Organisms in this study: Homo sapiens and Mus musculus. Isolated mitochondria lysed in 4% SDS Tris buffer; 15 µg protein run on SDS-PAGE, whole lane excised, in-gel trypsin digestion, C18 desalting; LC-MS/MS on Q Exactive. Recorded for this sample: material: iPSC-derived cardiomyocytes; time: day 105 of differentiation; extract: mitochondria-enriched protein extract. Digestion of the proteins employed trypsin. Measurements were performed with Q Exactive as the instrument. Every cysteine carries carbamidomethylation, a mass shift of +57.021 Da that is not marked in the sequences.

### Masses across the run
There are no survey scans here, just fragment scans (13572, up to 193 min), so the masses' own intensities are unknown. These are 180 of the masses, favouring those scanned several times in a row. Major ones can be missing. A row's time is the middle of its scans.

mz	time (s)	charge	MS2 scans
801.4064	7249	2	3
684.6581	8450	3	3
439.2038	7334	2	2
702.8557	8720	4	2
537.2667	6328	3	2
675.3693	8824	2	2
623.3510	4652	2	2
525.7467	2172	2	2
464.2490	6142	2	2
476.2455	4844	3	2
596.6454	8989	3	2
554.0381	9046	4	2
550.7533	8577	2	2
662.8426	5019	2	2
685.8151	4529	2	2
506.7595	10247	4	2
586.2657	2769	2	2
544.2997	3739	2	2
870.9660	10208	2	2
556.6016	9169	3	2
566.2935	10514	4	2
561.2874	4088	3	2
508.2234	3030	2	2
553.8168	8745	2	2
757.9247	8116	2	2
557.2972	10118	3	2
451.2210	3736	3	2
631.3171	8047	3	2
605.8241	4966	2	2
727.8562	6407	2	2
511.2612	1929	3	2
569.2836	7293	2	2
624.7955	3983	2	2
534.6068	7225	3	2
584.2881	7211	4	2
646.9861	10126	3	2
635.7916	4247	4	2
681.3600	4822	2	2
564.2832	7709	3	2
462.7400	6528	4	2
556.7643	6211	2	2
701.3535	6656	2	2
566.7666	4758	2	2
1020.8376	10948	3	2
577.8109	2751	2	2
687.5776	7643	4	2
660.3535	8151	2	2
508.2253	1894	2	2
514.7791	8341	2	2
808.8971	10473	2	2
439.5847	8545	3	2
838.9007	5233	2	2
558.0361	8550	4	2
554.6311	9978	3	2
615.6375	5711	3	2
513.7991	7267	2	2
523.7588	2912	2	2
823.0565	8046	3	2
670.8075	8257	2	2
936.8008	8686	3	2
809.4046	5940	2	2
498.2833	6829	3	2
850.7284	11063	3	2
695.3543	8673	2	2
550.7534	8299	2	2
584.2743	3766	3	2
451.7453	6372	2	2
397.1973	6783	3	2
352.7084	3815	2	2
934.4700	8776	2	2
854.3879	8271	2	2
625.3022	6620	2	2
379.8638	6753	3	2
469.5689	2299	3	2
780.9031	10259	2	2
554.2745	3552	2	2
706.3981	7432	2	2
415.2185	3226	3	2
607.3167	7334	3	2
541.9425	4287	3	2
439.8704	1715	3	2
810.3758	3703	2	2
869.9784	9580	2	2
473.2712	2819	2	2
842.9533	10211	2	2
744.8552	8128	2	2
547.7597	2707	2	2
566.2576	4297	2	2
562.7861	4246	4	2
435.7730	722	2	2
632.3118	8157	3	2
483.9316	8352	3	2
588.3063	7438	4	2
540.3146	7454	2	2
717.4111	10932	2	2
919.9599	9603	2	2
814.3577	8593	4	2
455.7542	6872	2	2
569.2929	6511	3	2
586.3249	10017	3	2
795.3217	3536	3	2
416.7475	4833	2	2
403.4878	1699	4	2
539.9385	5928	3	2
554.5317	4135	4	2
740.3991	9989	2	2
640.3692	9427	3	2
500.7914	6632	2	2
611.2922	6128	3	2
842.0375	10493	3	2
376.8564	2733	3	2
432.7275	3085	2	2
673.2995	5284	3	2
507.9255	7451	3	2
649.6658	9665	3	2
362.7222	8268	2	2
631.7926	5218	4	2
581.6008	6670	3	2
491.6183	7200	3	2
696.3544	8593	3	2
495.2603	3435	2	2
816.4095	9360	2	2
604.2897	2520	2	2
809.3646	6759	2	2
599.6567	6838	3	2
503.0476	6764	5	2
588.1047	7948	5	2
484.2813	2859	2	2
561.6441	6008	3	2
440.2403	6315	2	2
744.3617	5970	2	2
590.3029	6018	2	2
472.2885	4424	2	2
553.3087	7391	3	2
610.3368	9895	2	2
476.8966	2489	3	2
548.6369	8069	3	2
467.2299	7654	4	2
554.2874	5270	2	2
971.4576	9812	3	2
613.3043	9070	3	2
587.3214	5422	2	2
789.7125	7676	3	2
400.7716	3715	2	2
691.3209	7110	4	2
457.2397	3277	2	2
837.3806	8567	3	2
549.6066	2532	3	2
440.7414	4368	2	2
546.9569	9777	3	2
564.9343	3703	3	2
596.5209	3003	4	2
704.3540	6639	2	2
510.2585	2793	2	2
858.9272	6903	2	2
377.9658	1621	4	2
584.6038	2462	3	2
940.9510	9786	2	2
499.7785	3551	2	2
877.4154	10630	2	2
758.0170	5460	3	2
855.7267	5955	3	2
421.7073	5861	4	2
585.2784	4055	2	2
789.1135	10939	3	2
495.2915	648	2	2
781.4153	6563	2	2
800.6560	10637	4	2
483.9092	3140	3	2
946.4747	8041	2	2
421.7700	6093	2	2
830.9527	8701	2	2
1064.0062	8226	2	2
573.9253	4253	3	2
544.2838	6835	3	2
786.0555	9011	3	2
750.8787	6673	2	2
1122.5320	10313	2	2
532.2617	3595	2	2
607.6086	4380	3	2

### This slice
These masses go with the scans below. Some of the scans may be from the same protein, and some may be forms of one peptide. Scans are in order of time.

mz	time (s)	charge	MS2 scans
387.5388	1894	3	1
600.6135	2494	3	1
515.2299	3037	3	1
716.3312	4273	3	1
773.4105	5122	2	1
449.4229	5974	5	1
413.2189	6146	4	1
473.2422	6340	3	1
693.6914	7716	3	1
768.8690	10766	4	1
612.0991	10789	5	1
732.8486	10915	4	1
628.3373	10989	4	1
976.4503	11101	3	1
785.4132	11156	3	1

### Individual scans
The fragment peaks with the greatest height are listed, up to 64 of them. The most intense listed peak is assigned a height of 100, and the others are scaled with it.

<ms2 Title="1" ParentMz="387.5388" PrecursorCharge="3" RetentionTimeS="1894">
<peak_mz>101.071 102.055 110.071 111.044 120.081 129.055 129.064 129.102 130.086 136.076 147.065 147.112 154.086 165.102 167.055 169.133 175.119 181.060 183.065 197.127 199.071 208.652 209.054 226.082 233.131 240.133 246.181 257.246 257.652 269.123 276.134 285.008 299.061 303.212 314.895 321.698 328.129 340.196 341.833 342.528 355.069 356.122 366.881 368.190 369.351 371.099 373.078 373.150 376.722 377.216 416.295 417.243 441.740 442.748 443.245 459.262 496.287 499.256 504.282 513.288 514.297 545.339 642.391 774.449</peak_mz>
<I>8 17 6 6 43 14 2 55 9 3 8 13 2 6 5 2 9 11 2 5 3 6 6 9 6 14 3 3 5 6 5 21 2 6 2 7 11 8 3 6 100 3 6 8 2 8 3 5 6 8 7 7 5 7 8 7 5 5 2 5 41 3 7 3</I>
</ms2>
Identified fragments:
147.112 y1 +K
246.181 y2 +V
417.243 y4 +GN
514.297 y5 +P
257.652 y5++
642.391 y6 +K
321.698 y6++
459.262 y8++ +FQ
129.102 y1-H2O
130.086 y1-NH3
377.216 y7-NH3++
226.082 b2-H2O
373.150 b3-H2O
102.055 a1
269.123 int(PGN)
368.190 int(PGNV)
101.071 imm(Q)
120.081 imm(F)
Peptide: ENFQKPGNVK (near certain)

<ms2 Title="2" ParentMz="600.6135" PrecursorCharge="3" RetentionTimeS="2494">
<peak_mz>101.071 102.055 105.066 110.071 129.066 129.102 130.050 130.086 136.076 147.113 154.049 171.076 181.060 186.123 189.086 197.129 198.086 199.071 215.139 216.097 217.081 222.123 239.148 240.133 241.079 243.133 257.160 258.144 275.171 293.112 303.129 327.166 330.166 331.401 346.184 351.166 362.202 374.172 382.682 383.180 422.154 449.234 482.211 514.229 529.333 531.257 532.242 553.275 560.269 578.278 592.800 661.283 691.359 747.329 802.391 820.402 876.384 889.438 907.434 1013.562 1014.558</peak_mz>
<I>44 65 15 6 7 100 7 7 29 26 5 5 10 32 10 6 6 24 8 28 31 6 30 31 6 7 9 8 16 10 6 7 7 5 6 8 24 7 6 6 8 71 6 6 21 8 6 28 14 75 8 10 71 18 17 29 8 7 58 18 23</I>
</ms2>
Identified fragments:
147.113 y1 +K
275.171 y2 +Q
362.202 y3 +S
449.234 y4 +S
578.278 y5 +E
691.359 y6 +L
346.184 y6++
820.402 y7 +E
907.434 y8 +S
257.160 b2 +QK
129.102 y1-H2O
130.086 y1-NH3
258.144 y2-NH3
560.269 y5-H2O
802.391 y7-H2O
239.148 b2-H2O
240.133 b2-NH3
531.257 b4-H2O
532.242 b4-NH3
661.283 b5-NH3
747.329 b6-H2O
374.172 b6-H2O++
101.071 a1
189.086 int(ES-CO)
198.086 int(SQ-H2O)
199.071 int(ES-H2O)
215.139 int(EL-CO)
216.097 int(SQ)
217.081 int(ES)
243.133 int(EL)
293.112 int(YE)
303.129 int(SQS)
330.166 int(SEL)
422.154 int(YEE)
102.055 imm(E)
136.076 imm(Y)
Peptide: QKYEESQSELESSQK (near certain)

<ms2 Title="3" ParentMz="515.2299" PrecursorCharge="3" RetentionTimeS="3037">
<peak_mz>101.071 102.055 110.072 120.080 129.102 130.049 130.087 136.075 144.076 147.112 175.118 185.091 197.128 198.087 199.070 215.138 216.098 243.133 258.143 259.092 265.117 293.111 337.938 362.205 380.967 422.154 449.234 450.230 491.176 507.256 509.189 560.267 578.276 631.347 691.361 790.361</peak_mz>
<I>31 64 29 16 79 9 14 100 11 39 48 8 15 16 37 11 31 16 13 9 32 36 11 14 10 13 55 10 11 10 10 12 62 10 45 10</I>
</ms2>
Compared with scan 2, the neutral mass is about 256.15 Da lighter. Recurring here: that scan's y1, y3, y4, y5 and y6.
Identified fragments:
147.112 y1 +K
362.205 y3 +SQ
449.234 y4 +S
578.276 y5 +E
691.361 y6 +L
293.111 b2 +YE
422.154 b3 +E
509.189 b4 +S
129.102 y1-H2O
130.087 y1-NH3
258.143 y2-NH3
560.267 y5-H2O
491.176 b4-H2O
265.117 a2
198.087 int(SQ-H2O)
215.138 int(EL-CO)
216.098 int(SQ)
243.133 int(EL)
259.092 int(EE)
101.071 imm(Q)
102.055 imm(E)
136.075 imm(Y)
Peptide: YEESQSELESSQK (near certain)

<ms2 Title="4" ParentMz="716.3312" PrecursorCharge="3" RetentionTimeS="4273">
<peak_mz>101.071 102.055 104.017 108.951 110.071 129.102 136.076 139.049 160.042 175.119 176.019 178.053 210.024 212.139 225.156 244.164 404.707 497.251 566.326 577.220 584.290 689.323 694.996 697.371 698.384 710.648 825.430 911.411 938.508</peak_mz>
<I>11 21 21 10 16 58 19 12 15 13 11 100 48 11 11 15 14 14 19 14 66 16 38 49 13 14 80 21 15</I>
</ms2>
Identified fragments:
175.119 y1 +R
497.251 y4 +HAN
584.290 y5 +S
697.371 y6 +L
825.430 y7 +Q
938.508 y8 +I
577.220 b5
404.707 y7-NH3++
212.139 b2-CH4SO
694.996 prec-CH4SO+++
710.648 prec-NH3+++
101.071 imm(Q)
102.055 imm(E)
110.071 imm(H)
Peptide: KM[Oxidation]EGDLNEM[Oxidation]EIQLSHANR (very likely)

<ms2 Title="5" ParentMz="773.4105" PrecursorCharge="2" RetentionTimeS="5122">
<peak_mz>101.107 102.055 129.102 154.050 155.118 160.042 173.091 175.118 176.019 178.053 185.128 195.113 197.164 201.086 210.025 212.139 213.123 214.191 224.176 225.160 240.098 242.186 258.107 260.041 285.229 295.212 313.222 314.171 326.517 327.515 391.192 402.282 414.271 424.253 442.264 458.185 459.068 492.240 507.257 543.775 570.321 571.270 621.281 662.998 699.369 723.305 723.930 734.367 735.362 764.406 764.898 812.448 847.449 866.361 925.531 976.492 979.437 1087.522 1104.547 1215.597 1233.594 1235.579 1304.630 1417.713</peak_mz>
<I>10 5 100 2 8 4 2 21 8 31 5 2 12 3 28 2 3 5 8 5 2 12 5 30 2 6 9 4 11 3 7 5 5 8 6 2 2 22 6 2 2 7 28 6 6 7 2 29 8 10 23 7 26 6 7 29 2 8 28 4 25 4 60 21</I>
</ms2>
Identified fragments:
175.118 y1 +R
391.192 y3 +SE
492.240 y4 +T
621.281 y5 +E
734.367 y6 +I
847.449 y7 +L
976.492 y8 +E
1104.547 y9 +Q
1233.594 y10 +E
1304.630 y11 +A
1417.713 y12 +L
242.186 b2 +KL
313.222 b3 +A
442.264 b4 +E
570.321 b5 +Q
699.369 b6 +E
812.448 b7 +L
925.531 b8 +I
1087.522 y9-NH3
543.775 y9-H2O++
224.176 b2-H2O
225.160 b2-NH3
295.212 b3-H2O
424.253 b4-H2O
101.107 a1
214.191 a2
285.229 a3
414.271 a4
764.406 prec-H2O++
764.898 prec-NH3++
173.091 int(AE-CO)
185.128 int(LA)
201.086 int(AE)
240.098 int(EQ-H2O)
258.107 int(EQ)
314.171 int(LAE)
458.185 int(AEQE)
102.055 imm(E)
Peptide: KLAEQELIETSER (near certain)

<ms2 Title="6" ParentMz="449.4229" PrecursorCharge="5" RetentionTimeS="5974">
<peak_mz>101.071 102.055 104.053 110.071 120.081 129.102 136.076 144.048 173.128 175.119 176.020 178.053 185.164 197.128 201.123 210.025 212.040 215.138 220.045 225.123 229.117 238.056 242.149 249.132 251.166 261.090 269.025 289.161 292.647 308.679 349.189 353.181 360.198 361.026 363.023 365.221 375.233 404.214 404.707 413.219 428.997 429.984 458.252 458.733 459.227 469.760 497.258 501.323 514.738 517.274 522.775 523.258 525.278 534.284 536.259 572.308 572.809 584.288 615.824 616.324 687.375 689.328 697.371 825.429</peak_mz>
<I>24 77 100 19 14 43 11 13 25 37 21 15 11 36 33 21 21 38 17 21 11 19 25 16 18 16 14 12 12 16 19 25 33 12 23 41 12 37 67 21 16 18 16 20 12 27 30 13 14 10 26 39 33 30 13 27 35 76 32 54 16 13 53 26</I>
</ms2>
Against scan 4, the neutral mass is about 96.11 Da heavier. Shared peaks include scan 4's y1, y4, y5, y6 and y7.
Identified fragments:
175.119 y1 +R
289.161 y2 +N
360.198 y3 +A
497.258 y4 +H
249.132 y4++
584.288 y5 +S
292.647 y5++
697.371 y6 +L
349.189 y6++
825.429 y7 +Q
413.219 y7++
469.760 y8++ +I
534.284 y9++ +E
129.102 b2++ +KK
517.274 b4 +ME
689.328 b6 +GD
458.733 b8++ +LN
404.214 y7-H2O++
404.707 y7-NH3++
525.278 y9-H2O++
514.738 b9-NH3++
173.128 int(LS-CO)
201.123 int(LS)
229.117 int(DL)
242.149 int(IQ)
261.090 int(ME)
101.071 imm(Q)
102.055 imm(E)
104.053 imm(M)
110.071 imm(H)
Peptide: KKMEGDLNEMEIQLSHANR (near certain)

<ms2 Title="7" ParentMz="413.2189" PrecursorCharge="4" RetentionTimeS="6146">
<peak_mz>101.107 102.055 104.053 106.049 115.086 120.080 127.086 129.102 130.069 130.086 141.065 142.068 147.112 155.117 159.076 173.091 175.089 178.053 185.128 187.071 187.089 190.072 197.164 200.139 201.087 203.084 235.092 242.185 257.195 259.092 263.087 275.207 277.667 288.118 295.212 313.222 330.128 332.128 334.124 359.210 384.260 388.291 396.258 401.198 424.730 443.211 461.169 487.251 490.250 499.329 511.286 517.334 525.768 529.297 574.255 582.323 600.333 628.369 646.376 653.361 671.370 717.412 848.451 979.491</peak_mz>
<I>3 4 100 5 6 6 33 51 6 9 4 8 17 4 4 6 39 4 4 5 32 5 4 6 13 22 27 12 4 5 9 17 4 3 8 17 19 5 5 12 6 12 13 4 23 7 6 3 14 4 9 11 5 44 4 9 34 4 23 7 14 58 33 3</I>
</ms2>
Identified fragments:
147.112 y1 +K
275.207 y2 +K
388.291 y3 +L
517.334 y4 +E
646.376 y5 +E
717.412 y6 +A
359.210 y6++
848.451 y7 +M
424.730 y7++
979.491 y8 +M
490.250 y8++
525.768 y9++ +A
200.139 b2 +KA
313.222 b3 +I
529.297 b5 +TD
600.333 b6 +A
671.370 b7 +A
129.102 y1-H2O
130.086 y1-NH3
257.195 y2-H2O
628.369 y5-H2O
295.212 b3-H2O
396.258 b4-H2O
511.286 b5-H2O
582.323 b6-H2O
653.361 b7-H2O
101.107 a1
159.076 int(DA-CO)
173.091 int(AE-CO)
175.089 int(AM-CO)
185.128 int(AI)
187.071 int(DA)
201.087 int(AE)
203.084 int(AM)
235.092 int(MM-CO)
242.185 int(LK)
259.092 int(EE)
263.087 int(MM)
288.118 int(TDA)
330.128 int(AEE)
332.128 int(MAE)
334.124 int(AMM)
443.211 int(AEEL)
461.169 int(MAEE)
102.055 imm(E)
104.053 imm(M)
Peptide: KAITDAAMMAEELKK (near certain)

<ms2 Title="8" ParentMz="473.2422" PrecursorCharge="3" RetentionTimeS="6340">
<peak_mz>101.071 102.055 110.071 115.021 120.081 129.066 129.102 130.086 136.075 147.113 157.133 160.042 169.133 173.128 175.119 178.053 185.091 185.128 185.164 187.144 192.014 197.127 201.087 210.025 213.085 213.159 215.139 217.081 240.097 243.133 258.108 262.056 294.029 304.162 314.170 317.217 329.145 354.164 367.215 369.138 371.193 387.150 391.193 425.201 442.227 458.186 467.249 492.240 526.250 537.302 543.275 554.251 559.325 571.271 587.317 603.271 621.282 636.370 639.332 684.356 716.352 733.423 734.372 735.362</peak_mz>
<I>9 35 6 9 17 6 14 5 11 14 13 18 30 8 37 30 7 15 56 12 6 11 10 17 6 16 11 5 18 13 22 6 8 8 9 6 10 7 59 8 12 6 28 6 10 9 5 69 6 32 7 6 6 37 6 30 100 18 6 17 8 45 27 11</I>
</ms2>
Against scan 5, the neutral mass is about 128.10 Da lighter. Recurring here: that scan's y1, y3, y4, y5 and y6. Shifted by that mass: that scan's b4 to 314.170 (b3 here), b5 to 442.227 (b4 here), b6 to 571.271 (b5 here), b7 to 684.356 (b6 here).
Identified fragments:
175.119 y1 +R
304.162 y2 +E
391.193 y3 +S
492.240 y4 +T
621.282 y5 +E
734.372 y6 +I
185.128 b2 +LA
314.170 b3 +E
442.227 b4 +Q
571.271 b5 +E
684.356 b6 +L
603.271 y5-H2O
716.352 y6-H2O
425.201 b4-NH3
157.133 a2
543.275 a5
329.145 int(AEQ)
369.138 int(EQE-H2O)
371.193 int(QEL)
387.150 int(EQE)
458.186 int(AEQE)
101.071 imm(Q)
102.055 imm(E)
Peptide: LAEQELIETSER (near certain)

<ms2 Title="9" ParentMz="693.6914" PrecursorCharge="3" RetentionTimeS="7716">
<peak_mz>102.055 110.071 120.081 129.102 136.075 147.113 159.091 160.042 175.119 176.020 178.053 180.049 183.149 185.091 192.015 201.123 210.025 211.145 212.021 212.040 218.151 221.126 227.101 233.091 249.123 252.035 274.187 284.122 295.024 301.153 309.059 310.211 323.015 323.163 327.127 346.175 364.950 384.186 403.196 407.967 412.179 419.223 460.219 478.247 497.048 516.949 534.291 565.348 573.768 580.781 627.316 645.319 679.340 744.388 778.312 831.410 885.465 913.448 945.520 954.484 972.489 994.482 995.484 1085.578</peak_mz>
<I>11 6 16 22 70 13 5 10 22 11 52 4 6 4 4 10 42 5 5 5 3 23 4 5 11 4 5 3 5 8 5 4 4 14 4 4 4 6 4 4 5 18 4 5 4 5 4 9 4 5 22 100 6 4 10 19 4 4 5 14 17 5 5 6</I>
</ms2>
Identified fragments:
147.113 y1 +K
419.223 y4 +GQS
645.319 y6 +PE
323.163 y6++
744.388 y7 +V
831.410 y8 +S
994.482 y9 +Y
301.153 b3 +NSV
885.465 b8
972.489 b9 +S
1085.578 b10 +L
129.102 y1-H2O
284.122 b3-NH3
954.484 b9-H2O
534.291 b10-H2O++
201.123 int(LS)
227.101 int(PE)
412.179 int(PEGQ)
102.055 imm(E)
136.075 imm(Y)
995.484 y9 iso1
Peptide: NSVKVDELSLYSVPEGQSK (near certain)

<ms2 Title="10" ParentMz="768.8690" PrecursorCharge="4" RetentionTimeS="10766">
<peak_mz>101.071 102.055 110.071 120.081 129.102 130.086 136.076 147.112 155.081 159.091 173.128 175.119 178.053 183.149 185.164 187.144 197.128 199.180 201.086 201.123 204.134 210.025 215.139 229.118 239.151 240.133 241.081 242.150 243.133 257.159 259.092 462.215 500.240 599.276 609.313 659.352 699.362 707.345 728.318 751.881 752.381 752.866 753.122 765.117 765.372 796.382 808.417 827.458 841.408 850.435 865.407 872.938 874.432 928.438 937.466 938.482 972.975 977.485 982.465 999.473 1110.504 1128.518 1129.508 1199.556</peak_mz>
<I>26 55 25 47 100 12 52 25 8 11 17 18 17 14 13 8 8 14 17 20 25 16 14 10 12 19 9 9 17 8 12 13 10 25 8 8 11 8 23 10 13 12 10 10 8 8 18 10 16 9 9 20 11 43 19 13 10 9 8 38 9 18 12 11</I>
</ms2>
Identified fragments:
147.112 y1 +K
204.134 y2 +G
462.215 y4 +EE
599.276 y5 +H
728.318 y6 +E
841.408 y7 +L
928.438 y8 +S
999.473 y9 +A
500.240 y9++
1128.518 y10 +E
1199.556 y11 +A
257.159 b2 +KQ
699.362 b6
827.458 b7 +K
751.881 b13++
808.417 b14++ +L
872.938 b15++ +E
937.466 b16++ +E
972.975 b17++ +A
129.102 y1-H2O
130.086 y1-NH3
982.465 y9-NH3
1110.504 y10-H2O
239.151 b2-H2O
240.133 b2-NH3
120.081 b2-H2O++
707.345 b12-H2O++
752.866 prec-CH4SO++++
173.128 int(SL-CO)
201.086 int(EA)
201.123 int(SL)
215.139 int(LE-CO)
241.081 int(EE-H2O)
242.150 int(QL)
243.133 int(LE)
259.092 int(EE)
101.071 imm(Q)
102.055 imm(E)
110.071 imm(H)
752.381 b13++ iso1
753.122 prec-CH4SO++++ iso1
Peptide: KQLEAEKM[Oxidation]ELQSALEEAEASLEHEEGK (near certain)

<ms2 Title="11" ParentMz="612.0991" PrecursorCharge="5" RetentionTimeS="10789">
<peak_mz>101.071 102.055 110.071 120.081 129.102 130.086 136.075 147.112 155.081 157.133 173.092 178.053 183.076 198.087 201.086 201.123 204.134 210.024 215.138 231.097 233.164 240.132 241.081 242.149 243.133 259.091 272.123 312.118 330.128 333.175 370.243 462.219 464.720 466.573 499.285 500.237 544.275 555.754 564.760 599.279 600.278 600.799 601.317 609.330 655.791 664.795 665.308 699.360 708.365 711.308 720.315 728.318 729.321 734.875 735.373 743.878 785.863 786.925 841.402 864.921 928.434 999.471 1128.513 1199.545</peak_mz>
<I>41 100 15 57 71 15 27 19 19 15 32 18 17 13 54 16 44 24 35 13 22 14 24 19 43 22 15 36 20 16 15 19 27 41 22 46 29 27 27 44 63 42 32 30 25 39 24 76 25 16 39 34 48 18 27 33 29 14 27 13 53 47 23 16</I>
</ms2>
Relative to scan 10, this peptide measures about 15.99 Da lighter. Shared peaks include that scan's y5, y6, y7, y8, y9, y9++, y10 and y11. Shifted by that mass, divided by the ion's charge: scan 10's b13++ to 743.878.
Identified fragments:
147.112 y1 +K
204.134 y2 +G
333.175 y3 +E
462.219 y4 +E
599.279 y5 +H
728.318 y6 +E
841.402 y7 +L
928.434 y8 +S
464.720 y8++
999.471 y9 +A
500.237 y9++
1128.513 y10 +E
564.760 y10++
1199.545 y11 +A
600.278 y11++
664.795 y12++ +E
729.321 y13++ +E
785.863 y14++ +L
370.243 b3 +KQL
499.285 b4 +E
699.360 b6 +AE
544.275 b9++ +KME
708.365 b12++ +LQS
743.878 b13++ +A
129.102 y1-H2O
130.086 y1-NH3
555.754 y10-H2O++
655.791 y12-H2O++
720.315 y13-H2O++
240.132 b2-NH3
120.081 b2-H2O++
734.875 b13-H2O++
735.373 b13-NH3++
173.092 int(EA-CO)
183.076 int(EA-H2O)
201.086 int(EA)
201.123 int(SL)
215.138 int(LE-CO)
231.097 int(EE-CO)
241.081 int(EE-H2O)
242.149 int(QL)
243.133 int(LE)
259.091 int(EE)
272.123 int(AEA)
312.118 int(EAE-H2O)
330.128 int(EAE)
101.071 imm(Q)
102.055 imm(E)
110.071 imm(H)
Peptide: KQLEAEKMELQSALEEAEASLEHEEGK (near certain)

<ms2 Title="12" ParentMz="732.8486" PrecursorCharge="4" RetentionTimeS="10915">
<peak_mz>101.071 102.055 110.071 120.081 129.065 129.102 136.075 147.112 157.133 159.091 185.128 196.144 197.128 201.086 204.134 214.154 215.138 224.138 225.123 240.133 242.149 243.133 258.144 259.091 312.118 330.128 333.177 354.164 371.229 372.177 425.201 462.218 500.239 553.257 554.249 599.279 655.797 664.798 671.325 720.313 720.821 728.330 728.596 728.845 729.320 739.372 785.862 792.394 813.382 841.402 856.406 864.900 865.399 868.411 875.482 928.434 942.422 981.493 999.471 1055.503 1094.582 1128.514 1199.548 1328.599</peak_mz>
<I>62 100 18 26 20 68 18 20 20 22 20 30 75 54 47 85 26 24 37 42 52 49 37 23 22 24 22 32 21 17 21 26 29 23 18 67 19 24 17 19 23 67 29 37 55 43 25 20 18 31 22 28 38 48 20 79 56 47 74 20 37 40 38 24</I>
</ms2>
Relative to scan 11, this peptide measures about 128.09 Da lighter. Shared peaks include scan 11's y8, y9, y9++, y10, y11, y12++, y13++ and y14++. Shifted by that mass: scan 11's b3 to 242.149 (b2 here).
Identified fragments:
147.112 y1 +K
204.134 y2 +G
333.177 y3 +E
462.218 y4 +E
599.279 y5 +H
841.402 y7 +LE
928.434 y8 +S
999.471 y9 +A
500.239 y9++
1128.514 y10 +E
1199.548 y11 +A
1328.599 y12 +E
664.798 y12++
729.320 y13++ +E
785.862 y14++ +L
864.900 y16++ +SA
242.149 b2 +QL
129.102 y1-H2O
655.797 y12-H2O++
720.313 y13-H2O++
224.138 b2-H2O
225.123 b2-NH3
354.164 b3-NH3
425.201 b4-NH3
553.257 b5-H2O
554.249 b5-NH3
813.382 b7-NH3
942.422 b8-NH3
1055.503 b9-NH3
671.325 b12-NH3++
856.406 b15-H2O++
101.071 a1
214.154 a2
728.596 prec-NH3++++
157.133 int(AL-CO)
185.128 int(AL)
201.086 int(EA)
215.138 int(LE-CO)
240.133 int(EK-H2O)
243.133 int(LE)
258.144 int(EK)
259.091 int(EE)
312.118 int(EAE-H2O)
330.128 int(EAE)
372.177 int(LEE)
102.055 imm(E)
110.071 imm(H)
720.821 y13-H2O++ iso1
728.845 prec-NH3++++ iso1
865.399 y16++ iso1
Peptide: QLEAEKMELQSALEEAEASLEHEEGK (near certain)

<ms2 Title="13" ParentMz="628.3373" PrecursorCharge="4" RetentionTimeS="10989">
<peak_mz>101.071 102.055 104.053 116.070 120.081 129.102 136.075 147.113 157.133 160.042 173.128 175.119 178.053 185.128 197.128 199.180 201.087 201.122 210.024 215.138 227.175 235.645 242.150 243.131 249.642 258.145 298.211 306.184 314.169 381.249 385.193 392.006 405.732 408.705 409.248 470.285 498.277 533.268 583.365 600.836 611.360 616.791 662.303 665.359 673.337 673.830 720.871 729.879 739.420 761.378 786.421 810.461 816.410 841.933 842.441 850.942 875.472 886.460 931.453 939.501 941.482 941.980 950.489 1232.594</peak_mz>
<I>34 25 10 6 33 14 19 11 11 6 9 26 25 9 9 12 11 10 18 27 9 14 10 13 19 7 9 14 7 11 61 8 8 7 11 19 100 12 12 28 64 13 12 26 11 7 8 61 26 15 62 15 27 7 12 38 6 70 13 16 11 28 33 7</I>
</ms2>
Identified fragments:
175.119 y1 +R
533.268 y4 +QTE
662.303 y5 +E
761.378 y6 +V
600.836 y10++
665.359 y11++ +E
729.879 y12++ +E
786.421 y13++ +L
850.942 y14++ +E
886.460 y15++ +A
950.489 y16++ +Q
385.193 b3 +RNN
498.277 b4 +L
249.642 b4++
611.360 b5 +L
306.184 b5++
739.420 b6 +Q
810.461 b7 +A
405.732 b7++
939.501 b8 +E
842.441 y7-H2O
720.871 y12-H2O++
841.933 y14-H2O++
941.482 y16-H2O++
941.980 y16-NH3++
470.285 a4
583.365 a5
199.180 int(LL-CO)
201.087 int(AE)
215.138 int(EL-CO)
227.175 int(LL)
242.150 int(LQ)
243.131 int(EL)
314.169 int(AEL)
101.071 imm(Q)
102.055 imm(E)
Peptide: RNNLLQAELEELRAVVEQTER (near certain)

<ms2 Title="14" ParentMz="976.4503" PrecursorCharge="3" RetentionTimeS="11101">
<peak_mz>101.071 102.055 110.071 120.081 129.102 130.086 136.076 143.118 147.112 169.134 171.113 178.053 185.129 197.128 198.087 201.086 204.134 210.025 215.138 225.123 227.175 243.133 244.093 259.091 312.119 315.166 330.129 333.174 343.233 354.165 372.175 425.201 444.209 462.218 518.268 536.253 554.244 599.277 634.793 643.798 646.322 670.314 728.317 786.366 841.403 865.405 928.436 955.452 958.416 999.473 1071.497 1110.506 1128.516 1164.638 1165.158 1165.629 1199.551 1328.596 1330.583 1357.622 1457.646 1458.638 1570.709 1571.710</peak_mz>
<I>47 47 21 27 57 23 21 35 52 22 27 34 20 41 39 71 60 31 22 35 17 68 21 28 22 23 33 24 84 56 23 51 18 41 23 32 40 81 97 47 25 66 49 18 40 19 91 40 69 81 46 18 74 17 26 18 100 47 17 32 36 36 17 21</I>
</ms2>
Relative to scan 12, this peptide measures about 1.04 Da lighter. The peaks in common include that scan's y3, y4, y5, y7, y8, y9, y10 and y12.
Identified fragments:
147.112 y1 +K
204.134 y2 +G
333.174 y3 +E
462.218 y4 +E
599.277 y5 +H
728.317 y6 +E
841.403 y7 +L
928.436 y8 +S
999.473 y9 +A
1128.516 y10 +E
1328.596 y12 +EA
1457.646 y13 +E
1570.709 y14 +L
225.123 b2 +[Gln->pyro-Glu]-QL
354.165 b3 +E
425.201 b4 +A
554.244 b5 +E
958.416 b8 +KM[Oxidation]E
1071.497 b9 +L
536.253 b9++
1199.551 b10 +Q
643.798 b11++ +S
1357.622 b12 +A
129.102 y1-H2O
130.086 y1-NH3
315.166 y3-H2O
444.209 y4-H2O
1110.506 y10-H2O
634.793 b11-H2O++
670.314 b12-H2O++
197.128 a2
185.129 int(AL)
201.086 int(EA)
215.138 int(LE-CO)
243.133 int(LE)
259.091 int(EE)
312.119 int(EAE-H2O)
330.129 int(EAE)
372.175 int(LEE)
101.071 imm(Q)
102.055 imm(E)
110.071 imm(H)
1458.638 y13 iso1
1571.710 y14 iso1
Peptide: [Gln->pyro-Glu]-QLEAEKM[Oxidation]ELQSALEEAEASLEHEEGK (near certain)

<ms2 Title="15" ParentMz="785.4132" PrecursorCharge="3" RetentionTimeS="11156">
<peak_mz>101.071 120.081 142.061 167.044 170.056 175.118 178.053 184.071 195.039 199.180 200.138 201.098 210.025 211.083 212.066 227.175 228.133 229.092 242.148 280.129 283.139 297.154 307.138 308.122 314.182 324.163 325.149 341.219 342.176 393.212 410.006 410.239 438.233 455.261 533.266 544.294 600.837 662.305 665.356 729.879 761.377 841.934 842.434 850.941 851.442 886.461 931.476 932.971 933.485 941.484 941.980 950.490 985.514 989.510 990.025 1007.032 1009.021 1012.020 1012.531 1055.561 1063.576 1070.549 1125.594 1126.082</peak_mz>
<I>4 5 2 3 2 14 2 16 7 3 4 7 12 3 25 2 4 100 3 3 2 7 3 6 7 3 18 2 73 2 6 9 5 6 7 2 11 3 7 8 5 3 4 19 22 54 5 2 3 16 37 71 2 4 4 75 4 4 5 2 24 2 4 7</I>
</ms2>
Relative to scan 13, the neutral mass is about 156.10 Da lighter. The peaks in common include scan 13's y5, y6, y10++, y11++, y12++, y14++, y15++ and y16++. Moved by the same mass: scan 13's b3 to 229.092 (b2 here), b4 to 342.176 (b3 here), b5 to 455.261 (b4 here).
Identified fragments:
175.118 y1 +R
533.266 y4 +QTE
662.305 y5 +E
761.377 y6 +V
931.476 y8 +AV
544.294 y9++ +R
600.837 y10++ +L
665.356 y11++ +E
729.879 y12++ +E
850.941 y14++ +EL
886.461 y15++ +A
950.490 y16++ +Q
1007.032 y17++ +L
1063.576 y18++ +L
229.092 b2 +NN
342.176 b3 +L
455.261 b4 +L
842.434 y7-H2O
1070.549 y9-NH3
841.934 y14-H2O++
941.484 y16-H2O++
941.980 y16-NH3++
211.083 b2-H2O
212.066 b2-NH3
324.163 b3-H2O
325.149 b3-NH3
438.233 b4-NH3
201.098 a2
314.182 a3
199.180 int(LL-CO)
200.138 int(NL-CO)
227.175 int(LL)
228.133 int(NL)
242.148 int(LQ)
341.219 int(NLL)
101.071 imm(Q)
851.442 y14++ iso1
Peptide: NNLLQAELEELRAVVEQTER (near certain)

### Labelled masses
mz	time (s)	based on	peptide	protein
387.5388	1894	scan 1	ENFQKPGNVK	APOO
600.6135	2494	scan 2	QKYEESQSELESSQK	MYH7 (or a close relative)
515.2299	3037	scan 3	YEESQSELESSQK	MYH7 (or a close relative)
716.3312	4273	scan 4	KM[Oxidation]EGDLNEM[Oxidation]EIQLSHANR	MYH7 (or a close relative)
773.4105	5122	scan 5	KLAEQELIETSER	MYH7 (or a close relative)
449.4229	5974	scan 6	KKMEGDLNEMEIQLSHANR	MYH7 (or a close relative)
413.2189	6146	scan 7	KAITDAAMMAEELKK	MYH7 (or a close relative)
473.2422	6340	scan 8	LAEQELIETSER	MYH7 (or a close relative)
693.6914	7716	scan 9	NSVKVDELSLYSVPEGQSK	APOO
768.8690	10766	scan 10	KQLEAEKM[Oxidation]ELQSALEEAEASLEHEEGK	MYH7
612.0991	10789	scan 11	KQLEAEKMELQSALEEAEASLEHEEGK	MYH7
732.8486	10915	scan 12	QLEAEKMELQSALEEAEASLEHEEGK	MYH7
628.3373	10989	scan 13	RNNLLQAELEELRAVVEQTER	MYH7 (or a close relative)
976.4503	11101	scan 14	[Gln->pyro-Glu]-QLEAEKM[Oxidation]ELQSALEEAEASLEHEEGK	MYH7
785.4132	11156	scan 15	NNLLQAELEELRAVVEQTER	MYH7 (or a close relative)

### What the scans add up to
- Scans 1 and 9: 2 peptides of MICOS complex subunit MIC26 (APOO, Q9BUR5). These scans cover residues 33-51 and 183-192 of its 198 residues.
- Scans 2, 3, 4, 5, 6, 7, 8, 10, 11, 12, 13, 14 and 15: 11 peptides of Myosin-7 (MYH7, P12883). These scans cover residues 1458-1472, 1531-1557, 1616-1634, 1677-1697, 1700-1712 and 1757-1771 of its 1935 residues. 9 of the peptides could also come from a close relative.